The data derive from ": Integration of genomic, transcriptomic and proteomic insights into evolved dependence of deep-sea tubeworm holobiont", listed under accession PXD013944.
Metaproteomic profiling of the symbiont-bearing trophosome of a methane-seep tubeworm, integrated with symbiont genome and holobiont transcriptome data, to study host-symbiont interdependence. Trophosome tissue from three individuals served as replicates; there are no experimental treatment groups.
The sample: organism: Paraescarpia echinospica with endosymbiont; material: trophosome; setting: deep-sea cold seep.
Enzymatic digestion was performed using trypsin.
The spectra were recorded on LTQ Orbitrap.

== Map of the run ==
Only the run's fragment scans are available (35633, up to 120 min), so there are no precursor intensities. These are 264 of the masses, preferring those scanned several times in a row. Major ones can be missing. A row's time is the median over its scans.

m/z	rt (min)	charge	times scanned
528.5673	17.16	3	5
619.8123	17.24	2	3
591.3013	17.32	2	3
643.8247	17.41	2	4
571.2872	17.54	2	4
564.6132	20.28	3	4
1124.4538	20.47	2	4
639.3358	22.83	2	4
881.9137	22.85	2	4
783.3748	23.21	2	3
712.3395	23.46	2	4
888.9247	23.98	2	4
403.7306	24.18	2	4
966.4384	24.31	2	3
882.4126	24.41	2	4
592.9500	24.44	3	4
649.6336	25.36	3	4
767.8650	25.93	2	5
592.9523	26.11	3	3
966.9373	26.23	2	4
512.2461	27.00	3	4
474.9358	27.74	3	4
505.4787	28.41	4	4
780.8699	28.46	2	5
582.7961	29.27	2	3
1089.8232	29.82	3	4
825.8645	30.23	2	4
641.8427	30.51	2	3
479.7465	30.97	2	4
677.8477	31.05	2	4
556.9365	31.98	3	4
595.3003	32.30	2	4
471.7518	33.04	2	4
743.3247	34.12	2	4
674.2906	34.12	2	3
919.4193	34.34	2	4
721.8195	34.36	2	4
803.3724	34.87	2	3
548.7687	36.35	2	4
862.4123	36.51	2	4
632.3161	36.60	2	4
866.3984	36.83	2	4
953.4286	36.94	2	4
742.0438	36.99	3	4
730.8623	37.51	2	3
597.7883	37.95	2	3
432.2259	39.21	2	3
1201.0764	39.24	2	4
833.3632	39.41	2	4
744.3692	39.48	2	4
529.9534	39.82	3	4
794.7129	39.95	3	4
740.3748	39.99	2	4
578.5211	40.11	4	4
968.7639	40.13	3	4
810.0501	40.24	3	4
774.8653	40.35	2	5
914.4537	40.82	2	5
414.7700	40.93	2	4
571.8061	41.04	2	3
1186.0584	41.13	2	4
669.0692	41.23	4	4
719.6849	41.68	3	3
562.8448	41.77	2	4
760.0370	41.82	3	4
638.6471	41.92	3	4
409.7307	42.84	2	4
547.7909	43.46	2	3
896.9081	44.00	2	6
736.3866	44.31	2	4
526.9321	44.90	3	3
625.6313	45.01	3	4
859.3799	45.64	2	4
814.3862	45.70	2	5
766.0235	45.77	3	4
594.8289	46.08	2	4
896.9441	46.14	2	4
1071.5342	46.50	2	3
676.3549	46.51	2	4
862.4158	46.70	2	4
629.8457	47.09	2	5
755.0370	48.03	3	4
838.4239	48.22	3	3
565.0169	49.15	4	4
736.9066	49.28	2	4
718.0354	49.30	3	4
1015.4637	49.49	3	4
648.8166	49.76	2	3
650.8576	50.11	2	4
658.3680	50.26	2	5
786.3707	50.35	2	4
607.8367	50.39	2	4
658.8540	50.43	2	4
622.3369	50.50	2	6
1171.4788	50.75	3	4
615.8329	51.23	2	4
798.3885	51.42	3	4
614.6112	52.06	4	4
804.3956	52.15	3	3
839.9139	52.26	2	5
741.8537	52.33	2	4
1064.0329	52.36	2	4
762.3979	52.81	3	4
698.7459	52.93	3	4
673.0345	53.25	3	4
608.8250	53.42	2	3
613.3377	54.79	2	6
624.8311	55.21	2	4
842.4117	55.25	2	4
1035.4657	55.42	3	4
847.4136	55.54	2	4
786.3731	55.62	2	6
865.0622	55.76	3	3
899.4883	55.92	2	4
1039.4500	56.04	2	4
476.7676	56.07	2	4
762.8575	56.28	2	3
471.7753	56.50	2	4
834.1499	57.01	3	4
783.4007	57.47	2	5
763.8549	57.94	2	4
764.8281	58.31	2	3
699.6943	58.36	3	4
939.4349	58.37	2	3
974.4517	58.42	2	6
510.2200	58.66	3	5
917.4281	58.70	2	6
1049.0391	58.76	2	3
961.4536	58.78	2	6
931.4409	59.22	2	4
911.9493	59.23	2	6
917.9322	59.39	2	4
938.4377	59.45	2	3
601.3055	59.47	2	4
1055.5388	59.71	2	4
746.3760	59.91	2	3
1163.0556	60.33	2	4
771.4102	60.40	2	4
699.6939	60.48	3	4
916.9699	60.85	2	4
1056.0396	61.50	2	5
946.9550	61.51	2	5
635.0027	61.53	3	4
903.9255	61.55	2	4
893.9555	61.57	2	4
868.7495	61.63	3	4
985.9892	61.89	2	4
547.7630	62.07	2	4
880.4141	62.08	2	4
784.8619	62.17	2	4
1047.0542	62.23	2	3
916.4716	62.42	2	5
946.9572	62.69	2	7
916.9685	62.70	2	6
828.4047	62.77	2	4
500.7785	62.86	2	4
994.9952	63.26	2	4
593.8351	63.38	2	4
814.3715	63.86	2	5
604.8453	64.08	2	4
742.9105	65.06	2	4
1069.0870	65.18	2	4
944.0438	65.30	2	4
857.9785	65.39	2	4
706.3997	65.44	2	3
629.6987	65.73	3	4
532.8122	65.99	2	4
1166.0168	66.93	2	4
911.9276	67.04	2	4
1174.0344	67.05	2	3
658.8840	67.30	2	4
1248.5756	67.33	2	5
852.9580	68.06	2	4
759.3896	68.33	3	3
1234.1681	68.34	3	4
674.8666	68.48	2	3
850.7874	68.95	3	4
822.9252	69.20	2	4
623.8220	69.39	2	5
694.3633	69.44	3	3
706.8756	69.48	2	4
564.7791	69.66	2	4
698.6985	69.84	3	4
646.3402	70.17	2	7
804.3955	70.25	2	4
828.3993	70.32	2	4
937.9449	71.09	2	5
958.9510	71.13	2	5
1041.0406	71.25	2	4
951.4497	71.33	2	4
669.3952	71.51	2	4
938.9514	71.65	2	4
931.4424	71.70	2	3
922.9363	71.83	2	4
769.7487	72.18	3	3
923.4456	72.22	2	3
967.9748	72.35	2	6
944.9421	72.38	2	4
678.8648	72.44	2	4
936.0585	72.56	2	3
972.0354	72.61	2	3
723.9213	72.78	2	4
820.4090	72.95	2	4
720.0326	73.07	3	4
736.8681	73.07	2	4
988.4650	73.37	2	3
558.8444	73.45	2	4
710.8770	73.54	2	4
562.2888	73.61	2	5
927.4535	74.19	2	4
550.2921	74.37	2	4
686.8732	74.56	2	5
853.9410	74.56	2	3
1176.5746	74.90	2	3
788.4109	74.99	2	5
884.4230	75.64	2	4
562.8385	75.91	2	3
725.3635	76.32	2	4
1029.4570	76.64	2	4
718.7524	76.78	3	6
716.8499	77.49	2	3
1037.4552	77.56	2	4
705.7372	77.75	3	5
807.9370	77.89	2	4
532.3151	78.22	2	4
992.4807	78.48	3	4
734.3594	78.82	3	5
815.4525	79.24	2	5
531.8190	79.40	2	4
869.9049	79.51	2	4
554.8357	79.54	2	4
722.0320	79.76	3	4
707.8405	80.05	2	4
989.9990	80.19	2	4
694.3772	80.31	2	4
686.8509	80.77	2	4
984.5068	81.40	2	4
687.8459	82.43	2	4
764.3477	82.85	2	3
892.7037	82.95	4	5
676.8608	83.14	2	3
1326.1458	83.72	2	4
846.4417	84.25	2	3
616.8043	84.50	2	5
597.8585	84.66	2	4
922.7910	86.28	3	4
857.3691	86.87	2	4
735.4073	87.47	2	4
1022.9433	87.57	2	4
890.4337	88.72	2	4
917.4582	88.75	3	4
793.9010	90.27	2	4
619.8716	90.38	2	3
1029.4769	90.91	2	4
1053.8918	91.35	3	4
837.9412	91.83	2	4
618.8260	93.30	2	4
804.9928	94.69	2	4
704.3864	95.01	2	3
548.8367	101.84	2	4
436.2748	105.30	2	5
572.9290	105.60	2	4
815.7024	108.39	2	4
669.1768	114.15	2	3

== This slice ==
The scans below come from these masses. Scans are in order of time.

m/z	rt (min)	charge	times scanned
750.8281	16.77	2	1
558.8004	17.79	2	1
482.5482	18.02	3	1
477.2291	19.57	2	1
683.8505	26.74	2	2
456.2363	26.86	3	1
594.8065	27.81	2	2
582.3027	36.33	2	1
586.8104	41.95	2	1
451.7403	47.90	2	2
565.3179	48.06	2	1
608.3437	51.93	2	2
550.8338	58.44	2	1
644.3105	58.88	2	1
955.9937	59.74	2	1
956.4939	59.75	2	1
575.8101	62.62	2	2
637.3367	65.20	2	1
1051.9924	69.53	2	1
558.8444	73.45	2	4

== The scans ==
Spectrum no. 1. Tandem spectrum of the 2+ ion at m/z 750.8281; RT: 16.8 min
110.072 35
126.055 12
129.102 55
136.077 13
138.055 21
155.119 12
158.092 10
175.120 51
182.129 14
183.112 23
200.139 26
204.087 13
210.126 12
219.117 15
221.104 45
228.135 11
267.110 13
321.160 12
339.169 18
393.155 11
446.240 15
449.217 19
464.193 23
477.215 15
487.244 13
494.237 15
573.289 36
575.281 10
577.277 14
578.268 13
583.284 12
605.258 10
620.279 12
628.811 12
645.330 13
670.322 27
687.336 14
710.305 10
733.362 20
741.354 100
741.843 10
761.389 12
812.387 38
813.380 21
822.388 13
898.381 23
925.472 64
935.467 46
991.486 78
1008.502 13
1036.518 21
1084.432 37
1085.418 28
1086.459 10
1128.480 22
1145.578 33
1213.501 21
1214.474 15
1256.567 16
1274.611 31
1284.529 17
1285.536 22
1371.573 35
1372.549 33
Fragment matches:
136.077	Y immonium
158.092	y1-NH3
175.120	y1
446.240	y4
575.281	y5
898.381	y7
1084.432	y9
1213.501	y10
1284.529	y11
1285.536	y11 iso1
1371.573	y12
Best hit: KSAEGEC[Carbamidomethyl]YEAAER picked at isotope +1, near certain, 99%

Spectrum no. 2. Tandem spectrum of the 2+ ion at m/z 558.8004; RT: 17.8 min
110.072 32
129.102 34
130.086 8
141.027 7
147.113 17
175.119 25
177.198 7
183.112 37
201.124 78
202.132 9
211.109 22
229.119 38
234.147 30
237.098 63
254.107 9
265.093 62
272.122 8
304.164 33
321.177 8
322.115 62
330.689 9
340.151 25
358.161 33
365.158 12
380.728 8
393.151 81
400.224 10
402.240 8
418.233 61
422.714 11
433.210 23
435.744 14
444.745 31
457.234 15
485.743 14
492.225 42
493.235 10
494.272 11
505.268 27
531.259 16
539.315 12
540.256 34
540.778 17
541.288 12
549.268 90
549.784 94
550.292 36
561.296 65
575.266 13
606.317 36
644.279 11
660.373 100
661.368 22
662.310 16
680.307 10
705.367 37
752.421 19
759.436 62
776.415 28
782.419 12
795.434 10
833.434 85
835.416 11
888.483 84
Fragment matches:
175.119	y1
201.124	a2
211.109	b2-H2O
229.119	b2
304.164	y2
330.689	y5++
340.151	b3-H2O
358.161	b3
433.210	y3
435.744	y7-H2O++
444.745	y7++
457.234	b4
494.272	y8++
549.784	prec-H2O++
550.292	prec-NH3++
561.296	y4
660.373	y5
759.436	y6
795.434	b7-H2O
888.483	y7
Best hit: EVEVVKEER, near certain, 99%

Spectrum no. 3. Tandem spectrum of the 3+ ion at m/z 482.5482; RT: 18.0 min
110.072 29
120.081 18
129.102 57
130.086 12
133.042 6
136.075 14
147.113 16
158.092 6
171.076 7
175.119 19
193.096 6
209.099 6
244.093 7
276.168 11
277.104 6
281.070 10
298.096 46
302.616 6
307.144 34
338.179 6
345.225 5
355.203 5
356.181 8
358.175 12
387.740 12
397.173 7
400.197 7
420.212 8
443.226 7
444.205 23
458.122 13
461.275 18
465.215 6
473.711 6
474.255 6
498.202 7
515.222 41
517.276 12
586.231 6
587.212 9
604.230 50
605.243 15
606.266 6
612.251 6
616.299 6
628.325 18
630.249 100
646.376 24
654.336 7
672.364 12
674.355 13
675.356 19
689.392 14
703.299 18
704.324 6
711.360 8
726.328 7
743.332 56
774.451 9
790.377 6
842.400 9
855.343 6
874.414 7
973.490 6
Fragment matches:
110.072	H immonium
129.102	y1-H2O
130.086	y1-NH3
133.042	C(cam) immonium
147.113	y1
244.093	b2
298.096	internal C[Carbamidomethyl]H
302.616	y4++
307.144	y2
400.197	b3
444.205	y3
498.202	b4-NH3
515.222	b4
587.212	y4-NH3
604.230	y4
630.249	b5
703.299	y5
743.332	b6
842.400	b7
Best hit: DQRDDLVC[Carbamidomethyl]HC[Carbamidomethyl]K, near certain, 99%

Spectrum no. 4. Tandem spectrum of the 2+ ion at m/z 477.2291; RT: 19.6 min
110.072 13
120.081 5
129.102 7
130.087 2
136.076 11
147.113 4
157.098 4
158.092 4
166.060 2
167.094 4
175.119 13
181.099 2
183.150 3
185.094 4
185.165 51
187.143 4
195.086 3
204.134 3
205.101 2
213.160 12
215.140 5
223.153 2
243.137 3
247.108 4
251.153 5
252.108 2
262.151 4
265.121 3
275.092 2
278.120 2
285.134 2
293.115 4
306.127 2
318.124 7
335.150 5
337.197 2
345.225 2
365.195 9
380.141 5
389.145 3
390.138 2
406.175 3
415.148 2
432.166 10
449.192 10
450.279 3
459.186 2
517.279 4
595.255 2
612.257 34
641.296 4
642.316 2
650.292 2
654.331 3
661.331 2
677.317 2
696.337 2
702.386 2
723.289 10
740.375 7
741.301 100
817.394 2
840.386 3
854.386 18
Fragment matches:
136.076	Y immonium
158.092	y1-NH3
175.119	y1
185.165	a2
213.160	b2
265.121	internal EY-CO
293.115	internal EY
318.124	y2-NH3
335.150	y2
432.166	y3-NH3
449.192	y3
612.257	y4
723.289	y5-H2O
741.301	y5
854.386	y6
Best hit: VIEYNC[Carbamidomethyl]R, near certain, 99%

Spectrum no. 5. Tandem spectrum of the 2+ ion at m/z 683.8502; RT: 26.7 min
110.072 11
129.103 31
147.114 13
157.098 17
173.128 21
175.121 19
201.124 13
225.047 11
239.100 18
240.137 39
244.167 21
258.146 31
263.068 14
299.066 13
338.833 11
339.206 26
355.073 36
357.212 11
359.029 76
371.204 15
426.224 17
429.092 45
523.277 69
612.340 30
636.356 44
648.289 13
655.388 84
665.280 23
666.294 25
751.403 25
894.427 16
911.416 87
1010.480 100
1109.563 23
Fragment matches:
110.072	H immonium
129.103	a2
157.098	b2
173.128	internal VT-CO
175.121	y1
201.124	internal VT
240.137	b3-H2O
258.146	b3
339.206	b4-H2O
357.212	b4
426.224	y3
523.277	y4
636.356	y5
911.416	y7
1010.480	y8
1109.563	y9
Best hit: GVTVVC[Carbamidomethyl]DLPHNR, near certain, 99%

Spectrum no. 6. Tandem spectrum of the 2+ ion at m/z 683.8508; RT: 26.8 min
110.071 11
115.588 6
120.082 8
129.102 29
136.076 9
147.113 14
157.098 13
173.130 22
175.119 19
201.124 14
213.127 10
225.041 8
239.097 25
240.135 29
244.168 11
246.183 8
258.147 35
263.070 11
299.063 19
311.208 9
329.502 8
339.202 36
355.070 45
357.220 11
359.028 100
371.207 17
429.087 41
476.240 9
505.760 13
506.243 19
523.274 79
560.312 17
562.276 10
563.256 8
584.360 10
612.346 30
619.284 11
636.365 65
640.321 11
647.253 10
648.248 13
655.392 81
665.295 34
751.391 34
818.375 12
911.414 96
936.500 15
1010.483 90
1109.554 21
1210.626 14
The same precursor as scan 5 and at about the same time. Recurring here: scan 5's b2, b3, y1, y4, y5, y7, y8 and y9.
Fragment matches:
110.071	H immonium
129.102	a2
157.098	b2
173.130	internal VT-CO
175.119	y1
201.124	internal VT
240.135	b3-H2O
258.147	b3
339.202	b4-H2O
506.243	y4-NH3
523.274	y4
636.365	y5
751.391	y6
911.414	y7
1010.483	y8
1109.554	y9
Best hit: GVTVVC[Carbamidomethyl]DLPHNR, near certain, 99%

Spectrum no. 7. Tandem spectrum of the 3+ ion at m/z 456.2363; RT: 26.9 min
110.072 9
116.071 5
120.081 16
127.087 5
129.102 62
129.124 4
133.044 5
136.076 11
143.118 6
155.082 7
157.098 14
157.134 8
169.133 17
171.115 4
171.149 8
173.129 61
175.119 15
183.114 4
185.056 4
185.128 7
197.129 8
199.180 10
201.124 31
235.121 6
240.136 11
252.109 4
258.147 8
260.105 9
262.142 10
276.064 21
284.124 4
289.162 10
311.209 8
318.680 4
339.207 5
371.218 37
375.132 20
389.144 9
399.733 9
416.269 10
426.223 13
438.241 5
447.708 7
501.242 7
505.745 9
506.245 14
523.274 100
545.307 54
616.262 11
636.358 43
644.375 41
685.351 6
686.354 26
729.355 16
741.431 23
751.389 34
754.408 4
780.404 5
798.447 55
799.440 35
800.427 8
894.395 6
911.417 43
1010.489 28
Same neutral mass as scan 6, in a different charge state and at about the same time. Shared peaks include that scan's b2, b3, y1, y4, y5, y6, y7 and y8.
Fragment matches:
110.072	H immonium
129.102	a2
133.044	C(cam) immonium
157.098	b2
175.119	y1
240.136	b3-H2O
258.147	b3
262.142	y4++
289.162	y2
318.680	y5++
339.207	b4-H2O
375.132	internal VC[Carbamidomethyl]D
426.223	y3
505.745	y8++
506.245	y4-NH3
523.274	y4
636.358	y5
751.389	y6
894.395	y7-NH3
911.417	y7
1010.489	y8
Best hit: GVTVVC[Carbamidomethyl]DLPHNR, near certain, 99%

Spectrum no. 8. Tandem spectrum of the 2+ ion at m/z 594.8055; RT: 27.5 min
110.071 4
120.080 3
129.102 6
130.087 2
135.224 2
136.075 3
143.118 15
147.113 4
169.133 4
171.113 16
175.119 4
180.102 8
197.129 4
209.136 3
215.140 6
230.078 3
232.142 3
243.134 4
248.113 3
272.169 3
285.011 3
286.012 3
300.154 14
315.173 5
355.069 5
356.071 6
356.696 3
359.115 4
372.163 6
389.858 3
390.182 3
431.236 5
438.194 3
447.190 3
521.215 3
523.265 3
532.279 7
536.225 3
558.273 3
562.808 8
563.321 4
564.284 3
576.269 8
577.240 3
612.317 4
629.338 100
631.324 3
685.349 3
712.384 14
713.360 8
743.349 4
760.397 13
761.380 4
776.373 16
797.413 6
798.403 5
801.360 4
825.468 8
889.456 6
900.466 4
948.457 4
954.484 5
Fragment matches:
143.118	a2
171.113	b2
175.119	y1
215.140	internal IE-CO
232.142	y2
243.134	internal IE
300.154	b3
315.173	y6++
431.236	y4
532.279	y5
562.808	prec-CH4SO++
612.317	y6-NH3
629.338	y6
776.373	y7
889.456	y8
Best hit: GIELM[Oxidation]PTAQGR, near certain, 99%

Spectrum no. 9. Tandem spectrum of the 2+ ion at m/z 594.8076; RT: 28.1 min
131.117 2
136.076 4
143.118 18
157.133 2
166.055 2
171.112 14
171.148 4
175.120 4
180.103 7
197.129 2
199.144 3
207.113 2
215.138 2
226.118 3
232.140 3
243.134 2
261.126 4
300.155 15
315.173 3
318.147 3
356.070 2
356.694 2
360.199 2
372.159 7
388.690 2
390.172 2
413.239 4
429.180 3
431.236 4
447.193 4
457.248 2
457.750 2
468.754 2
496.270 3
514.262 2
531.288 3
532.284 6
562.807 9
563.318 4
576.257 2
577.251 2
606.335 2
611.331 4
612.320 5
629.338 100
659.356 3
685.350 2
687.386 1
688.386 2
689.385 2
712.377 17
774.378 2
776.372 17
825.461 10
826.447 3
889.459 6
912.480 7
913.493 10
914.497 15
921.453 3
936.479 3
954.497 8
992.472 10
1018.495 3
Same precursor as scan 8. The peaks in common include that scan's y1, y2, y4, y5, y6, y6++, y7 and y8.
Fragment matches:
143.118	a2
171.112	b2
175.120	y1
215.138	internal IE-CO
232.140	y2
243.134	internal IE
261.126	internal LM[Oxidation]
300.155	b3
315.173	y6++
360.199	y3
372.159	internal ELM[Oxidation]-H2O
388.690	y7++
390.172	internal ELM[Oxidation]
413.239	b4
431.236	y4
532.284	y5
562.807	prec-CH4SO++
611.331	y6-H2O
629.338	y6
712.377	y7-CH4SO
776.372	y7
825.461	y8-CH4SO
889.459	y8
954.497	y9-CH4SO
1018.495	y9
Best hit: GIELM[Oxidation]PTAQGR, near certain, 99%

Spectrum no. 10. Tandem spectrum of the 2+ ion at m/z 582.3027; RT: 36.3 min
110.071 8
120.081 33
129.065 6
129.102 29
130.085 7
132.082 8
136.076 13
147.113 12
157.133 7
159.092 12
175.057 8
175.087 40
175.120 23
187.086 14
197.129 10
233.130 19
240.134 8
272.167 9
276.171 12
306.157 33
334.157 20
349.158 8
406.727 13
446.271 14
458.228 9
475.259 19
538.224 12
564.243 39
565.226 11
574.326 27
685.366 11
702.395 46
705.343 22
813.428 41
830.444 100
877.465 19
Fragment matches:
120.081	F immonium
159.092	W immonium
175.120	y1
276.171	y2
306.157	a2
334.157	b2
406.727	y7-H2O++
446.271	y4
574.326	y5
685.366	y6-NH3
702.395	y6
813.428	y7-NH3
830.444	y7
Best hit: FWQQQGLTR, near certain, 99%

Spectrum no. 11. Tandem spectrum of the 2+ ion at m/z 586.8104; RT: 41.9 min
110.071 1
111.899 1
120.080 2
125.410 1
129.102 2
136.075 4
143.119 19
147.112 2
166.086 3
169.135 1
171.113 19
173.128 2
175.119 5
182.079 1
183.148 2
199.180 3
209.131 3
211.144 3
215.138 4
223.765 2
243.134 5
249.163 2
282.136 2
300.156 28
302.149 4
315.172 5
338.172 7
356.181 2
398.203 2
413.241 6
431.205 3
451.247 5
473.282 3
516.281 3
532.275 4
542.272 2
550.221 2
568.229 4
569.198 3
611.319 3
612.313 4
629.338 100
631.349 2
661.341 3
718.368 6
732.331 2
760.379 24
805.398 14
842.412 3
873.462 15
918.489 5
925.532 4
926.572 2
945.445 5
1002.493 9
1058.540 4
Relative to scan 8, the neutral mass is about 15.99 Da lighter. The peaks in common include that scan's b2, b3, y1, y6 and y6++. Shifted by that mass: scan 8's y7 to 760.379, y8 to 873.462.
Fragment matches:
143.119	a2
171.113	b2
175.119	y1
215.138	internal IE-CO
243.134	internal IE
300.156	b3
315.172	y6++
398.203	internal PTAQ
413.241	b4
611.319	y6-H2O
612.313	y6-NH3
629.338	y6
760.379	y7
873.462	y8
Best hit: GIELMPTAQGR, near certain, 99%

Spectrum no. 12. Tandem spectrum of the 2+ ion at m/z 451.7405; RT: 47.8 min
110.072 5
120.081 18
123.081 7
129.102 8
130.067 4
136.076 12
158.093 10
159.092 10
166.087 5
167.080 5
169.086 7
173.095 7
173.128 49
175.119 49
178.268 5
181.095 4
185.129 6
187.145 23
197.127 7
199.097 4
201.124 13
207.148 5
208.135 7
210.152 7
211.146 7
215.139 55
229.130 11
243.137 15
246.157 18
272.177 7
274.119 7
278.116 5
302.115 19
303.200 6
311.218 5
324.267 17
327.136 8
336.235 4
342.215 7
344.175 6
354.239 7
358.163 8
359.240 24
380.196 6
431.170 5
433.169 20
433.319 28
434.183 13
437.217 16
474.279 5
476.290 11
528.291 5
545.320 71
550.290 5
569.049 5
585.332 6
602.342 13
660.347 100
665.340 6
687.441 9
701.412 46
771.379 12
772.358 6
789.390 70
Fragment matches:
158.093	y1-NH3
159.092	W immonium
175.119	y1
185.129	internal LA
215.139	a2
229.130	y2-NH3
243.137	b2
246.157	y2
274.119	internal DW-CO
302.115	internal DW
342.215	y3-NH3
358.163	b3
359.240	y3
528.291	y4-NH3
545.320	y4
660.347	y5
771.379	y6-H2O
772.358	y6-NH3
789.390	y6
Best hit: LEDWLAR, near certain, 99%

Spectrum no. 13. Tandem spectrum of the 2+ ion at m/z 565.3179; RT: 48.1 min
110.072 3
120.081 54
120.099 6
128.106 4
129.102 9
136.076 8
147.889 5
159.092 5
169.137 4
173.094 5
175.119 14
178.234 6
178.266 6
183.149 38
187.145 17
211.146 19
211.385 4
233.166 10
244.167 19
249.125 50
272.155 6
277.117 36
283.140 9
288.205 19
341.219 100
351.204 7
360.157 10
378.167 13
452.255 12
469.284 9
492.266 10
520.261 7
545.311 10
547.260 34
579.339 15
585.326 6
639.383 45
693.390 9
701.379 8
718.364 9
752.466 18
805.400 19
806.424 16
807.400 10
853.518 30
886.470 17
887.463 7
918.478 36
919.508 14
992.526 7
Fragment matches:
120.081	F immonium
129.102	y1-H2O
244.167	y2
249.125	a2
277.117	b2
341.219	y3
360.157	b3-H2O
378.167	b3
452.255	y4-NH3
469.284	y4
639.383	y6
752.466	y7
853.518	y8
886.470	b8
Best hit: FETLGIQPPK, near certain, 99%

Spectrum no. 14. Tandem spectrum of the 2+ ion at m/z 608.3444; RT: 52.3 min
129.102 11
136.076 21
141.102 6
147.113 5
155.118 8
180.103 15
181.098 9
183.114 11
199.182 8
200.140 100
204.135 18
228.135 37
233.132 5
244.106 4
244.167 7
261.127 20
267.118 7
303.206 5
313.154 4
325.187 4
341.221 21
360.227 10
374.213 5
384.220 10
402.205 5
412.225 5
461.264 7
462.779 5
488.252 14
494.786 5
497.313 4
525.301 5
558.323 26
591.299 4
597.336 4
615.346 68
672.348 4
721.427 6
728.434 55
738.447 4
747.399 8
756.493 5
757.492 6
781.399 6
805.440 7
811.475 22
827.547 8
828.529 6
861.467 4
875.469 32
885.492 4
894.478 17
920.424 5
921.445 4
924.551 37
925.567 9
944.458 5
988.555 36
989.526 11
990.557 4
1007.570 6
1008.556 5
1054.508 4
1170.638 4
Fragment matches:
129.102	y1-H2O
147.113	y1
200.140	a2
204.135	y2
228.135	b2
233.132	internal LM[Oxidation]-CO
261.127	internal LM[Oxidation]
303.206	y3
313.154	internal GPTG
341.221	b3
360.227	y4
374.213	internal ILM[Oxidation]
461.264	y5
462.779	y10-CH4SO++
488.252	b4
494.786	y10++
558.323	y6
597.336	y7-H2O
615.346	y7
728.434	y8
811.475	y9-CH4SO
875.469	y9
924.551	y10-CH4SO
988.555	y10
Best hit: NILM[Oxidation]IGPTGVGK, near certain, 99%

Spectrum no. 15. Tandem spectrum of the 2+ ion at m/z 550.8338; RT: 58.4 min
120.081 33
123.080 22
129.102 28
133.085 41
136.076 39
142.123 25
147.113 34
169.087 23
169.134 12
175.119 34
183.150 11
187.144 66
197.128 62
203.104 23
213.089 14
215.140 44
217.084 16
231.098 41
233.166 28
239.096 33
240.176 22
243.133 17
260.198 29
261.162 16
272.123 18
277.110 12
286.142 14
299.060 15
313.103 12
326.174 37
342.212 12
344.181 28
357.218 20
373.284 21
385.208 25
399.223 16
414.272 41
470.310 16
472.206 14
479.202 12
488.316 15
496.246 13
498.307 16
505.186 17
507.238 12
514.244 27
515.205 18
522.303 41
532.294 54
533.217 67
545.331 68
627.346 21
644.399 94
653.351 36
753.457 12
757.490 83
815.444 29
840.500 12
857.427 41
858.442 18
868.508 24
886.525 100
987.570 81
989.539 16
Fragment matches:
129.102	y1-H2O
147.113	y1
187.144	a2
197.128	b2-H2O
203.104	internal TE-CO
213.089	internal TE-H2O
215.140	b2
231.098	internal TE
243.133	internal EI
260.198	y2
272.123	internal VGD
286.142	internal GDI
326.174	b3-H2O
344.181	b3
373.284	y3
385.208	internal IVGD
399.223	internal EIVG
488.316	y4
545.331	y5
644.399	y6
757.490	y7
868.508	y8-H2O
886.525	y8
987.570	y9
Best hit: ITEIVGDIIK, near certain, 99%

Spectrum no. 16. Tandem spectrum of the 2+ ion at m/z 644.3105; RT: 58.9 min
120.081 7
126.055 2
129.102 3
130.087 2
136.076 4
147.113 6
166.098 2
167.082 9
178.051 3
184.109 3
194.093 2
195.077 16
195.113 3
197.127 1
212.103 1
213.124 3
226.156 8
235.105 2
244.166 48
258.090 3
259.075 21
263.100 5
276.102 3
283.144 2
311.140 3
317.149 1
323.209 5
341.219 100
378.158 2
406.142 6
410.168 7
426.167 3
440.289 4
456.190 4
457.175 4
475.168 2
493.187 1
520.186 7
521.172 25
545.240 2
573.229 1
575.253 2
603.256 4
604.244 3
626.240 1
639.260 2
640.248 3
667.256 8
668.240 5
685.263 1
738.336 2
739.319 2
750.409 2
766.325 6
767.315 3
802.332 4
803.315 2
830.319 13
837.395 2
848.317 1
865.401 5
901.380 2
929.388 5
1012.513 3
Fragment matches:
120.081	F immonium
129.102	y1-H2O
130.087	y1-NH3
136.076	Y immonium
147.113	y1
195.113	internal PP
197.127	internal VP
212.103	b2-CH4SO
226.156	y2-H2O
244.166	y2
258.090	b2-H2O
259.075	b2-NH3
263.100	internal FD
276.102	b2
283.144	internal FY-CO
311.140	internal FY
323.209	y3-H2O
341.219	y3
406.142	b3-NH3
410.168	internal FDF
426.167	internal DFY
440.289	y4
520.186	b4-H2O
521.172	b4-NH3
667.256	b5-H2O
668.240	b5-NH3
685.263	b5
750.409	y6
830.319	b6-H2O
848.317	b6
929.388	b7-H2O
1012.513	y8
Best hit: QM[Oxidation]FDFYVPPK, near certain, 99%

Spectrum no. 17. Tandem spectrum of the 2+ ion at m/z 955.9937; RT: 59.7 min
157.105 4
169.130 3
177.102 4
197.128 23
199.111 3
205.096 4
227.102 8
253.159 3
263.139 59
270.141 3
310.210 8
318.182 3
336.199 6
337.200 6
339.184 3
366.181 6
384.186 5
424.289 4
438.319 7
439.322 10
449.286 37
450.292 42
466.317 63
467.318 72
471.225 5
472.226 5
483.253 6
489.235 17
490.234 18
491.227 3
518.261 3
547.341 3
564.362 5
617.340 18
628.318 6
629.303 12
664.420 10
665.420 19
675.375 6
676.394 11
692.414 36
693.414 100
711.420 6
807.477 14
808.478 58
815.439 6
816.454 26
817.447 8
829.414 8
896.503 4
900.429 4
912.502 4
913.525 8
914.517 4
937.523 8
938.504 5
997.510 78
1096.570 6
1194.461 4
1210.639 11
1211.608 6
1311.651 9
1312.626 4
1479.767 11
Fragment matches:
177.102	a2
205.096	b2
318.182	b3
518.261	y5
617.340	y6
829.414	y8
997.510	y10
1096.570	y11
1210.639	y12
1311.651	y13
1479.767	y15
Best hit: GFLNPATNVPAPDVGTGQR, near certain, 99%

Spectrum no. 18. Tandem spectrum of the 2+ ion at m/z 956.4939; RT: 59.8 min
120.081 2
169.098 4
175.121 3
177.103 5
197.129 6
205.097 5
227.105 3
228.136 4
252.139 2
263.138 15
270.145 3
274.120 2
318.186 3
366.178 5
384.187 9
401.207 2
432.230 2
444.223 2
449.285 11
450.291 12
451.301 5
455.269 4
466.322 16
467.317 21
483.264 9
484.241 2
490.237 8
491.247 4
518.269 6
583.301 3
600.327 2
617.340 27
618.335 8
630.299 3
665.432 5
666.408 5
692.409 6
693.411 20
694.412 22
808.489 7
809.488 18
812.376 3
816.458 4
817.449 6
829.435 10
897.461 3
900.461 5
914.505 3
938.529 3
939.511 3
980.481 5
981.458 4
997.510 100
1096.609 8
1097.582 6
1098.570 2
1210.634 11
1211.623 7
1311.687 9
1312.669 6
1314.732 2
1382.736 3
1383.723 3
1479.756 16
Fragment matches:
120.081	F immonium
175.121	y1
177.103	a2
205.097	b2
270.145	internal PAT
318.186	b3
432.230	b4
444.223	y4-NH3
518.269	y5
583.301	b6-NH3
600.327	b6
617.340	y6
812.376	y8-NH3
829.435	y8
897.461	b9-NH3
900.461	y9
980.481	y10-NH3
997.510	y10
1210.634	y12
1311.687	y13
1382.736	y14
1479.756	y15
Best hit: GFLNPATNVPAPDVGTGQR picked at isotope +1, near certain, 99%

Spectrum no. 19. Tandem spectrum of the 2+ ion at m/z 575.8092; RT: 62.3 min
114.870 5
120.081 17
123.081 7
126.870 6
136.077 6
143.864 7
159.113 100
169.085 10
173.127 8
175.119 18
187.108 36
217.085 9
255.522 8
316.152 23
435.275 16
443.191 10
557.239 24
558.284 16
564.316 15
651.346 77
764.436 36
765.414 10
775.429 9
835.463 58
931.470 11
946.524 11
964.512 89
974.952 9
Fragment matches:
120.081	F immonium
159.113	a2
175.119	y1
187.108	b2
316.152	b3
435.275	y3
564.316	y4
651.346	y5
764.436	y6
835.463	y7
964.512	y8
Best hit: SVEAISEFIR, near certain, 99%

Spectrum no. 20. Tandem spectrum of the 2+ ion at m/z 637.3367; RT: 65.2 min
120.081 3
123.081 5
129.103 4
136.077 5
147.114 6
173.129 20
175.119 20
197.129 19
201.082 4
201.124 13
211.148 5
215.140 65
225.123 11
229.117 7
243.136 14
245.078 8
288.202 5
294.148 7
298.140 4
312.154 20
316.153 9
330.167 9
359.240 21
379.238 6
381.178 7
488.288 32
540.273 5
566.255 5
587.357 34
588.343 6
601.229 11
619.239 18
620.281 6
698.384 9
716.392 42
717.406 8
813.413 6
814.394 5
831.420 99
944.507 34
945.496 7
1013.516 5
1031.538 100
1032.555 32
Fragment matches:
173.129	internal LS-CO
175.119	y1
201.124	internal LS
215.140	a2
225.123	b2-H2O
229.117	internal LD
243.136	b2
245.078	internal DE
288.202	y2
298.140	internal SLD-H2O
312.154	b3-H2O
316.153	internal SLD
330.167	b3
488.288	y4
540.273	b5-H2O
587.357	y5
698.384	y6-H2O
716.392	y6
813.413	y7-H2O
814.394	y7-NH3
831.420	y7
944.507	y8
1013.516	y9-H2O
1031.538	y9
Best hit: ELSLDEVAEIR, near certain, 99%

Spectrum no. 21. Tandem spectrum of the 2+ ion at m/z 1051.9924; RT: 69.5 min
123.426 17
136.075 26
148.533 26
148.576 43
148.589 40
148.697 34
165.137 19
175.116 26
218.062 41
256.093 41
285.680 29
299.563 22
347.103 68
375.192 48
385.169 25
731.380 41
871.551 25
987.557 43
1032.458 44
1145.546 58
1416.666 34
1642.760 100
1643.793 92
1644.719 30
Fragment matches:
175.116	y1
218.062	b2
347.103	b3
375.192	y3
385.169	internal PEGT
731.380	y7
1032.458	y10
1145.546	y11
1642.760	y16
Best hit: GC[Carbamidomethyl]EIPEGTIIGEDAVADAER picked at isotope +1, very likely, 90%

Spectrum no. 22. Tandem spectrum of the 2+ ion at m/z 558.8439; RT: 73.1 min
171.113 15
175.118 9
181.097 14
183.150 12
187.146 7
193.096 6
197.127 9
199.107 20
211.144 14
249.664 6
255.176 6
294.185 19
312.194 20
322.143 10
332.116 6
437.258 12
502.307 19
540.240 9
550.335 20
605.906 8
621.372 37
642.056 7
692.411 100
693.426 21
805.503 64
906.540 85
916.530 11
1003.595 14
Fragment matches:
171.113	internal PT-CO
175.118	y1
181.097	internal PT-H2O
183.150	a2
199.107	internal PT
211.144	b2
294.185	b3-H2O
312.194	b3
437.258	y3
502.307	y9++
550.335	y4
621.372	y5
692.411	y6
805.503	y7
906.540	y8
1003.595	y9
Best hit: LPTIAALVYR, near certain, 99%

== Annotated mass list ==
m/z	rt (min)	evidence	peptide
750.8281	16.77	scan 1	KSAEGEC[Carbamidomethyl]YEAAER picked at isotope +1
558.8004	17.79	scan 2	EVEVVKEER
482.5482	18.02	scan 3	DQRDDLVC[Carbamidomethyl]HC[Carbamidomethyl]K
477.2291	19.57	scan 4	VIEYNC[Carbamidomethyl]R
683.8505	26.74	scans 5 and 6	GVTVVC[Carbamidomethyl]DLPHNR
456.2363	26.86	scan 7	GVTVVC[Carbamidomethyl]DLPHNR
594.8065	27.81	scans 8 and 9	GIELM[Oxidation]PTAQGR
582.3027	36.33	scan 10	FWQQQGLTR
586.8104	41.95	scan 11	GIELMPTAQGR
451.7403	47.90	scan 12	LEDWLAR
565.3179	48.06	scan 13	FETLGIQPPK
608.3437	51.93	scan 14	NILM[Oxidation]IGPTGVGK
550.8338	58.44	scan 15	ITEIVGDIIK
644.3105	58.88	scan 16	QM[Oxidation]FDFYVPPK
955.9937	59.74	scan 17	GFLNPATNVPAPDVGTGQR
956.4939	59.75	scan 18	GFLNPATNVPAPDVGTGQR picked at isotope +1
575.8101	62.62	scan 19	SVEAISEFIR
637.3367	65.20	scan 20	ELSLDEVAEIR
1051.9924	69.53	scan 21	GC[Carbamidomethyl]EIPEGTIIGEDAVADAER picked at isotope +1
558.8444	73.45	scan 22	LPTIAALVYR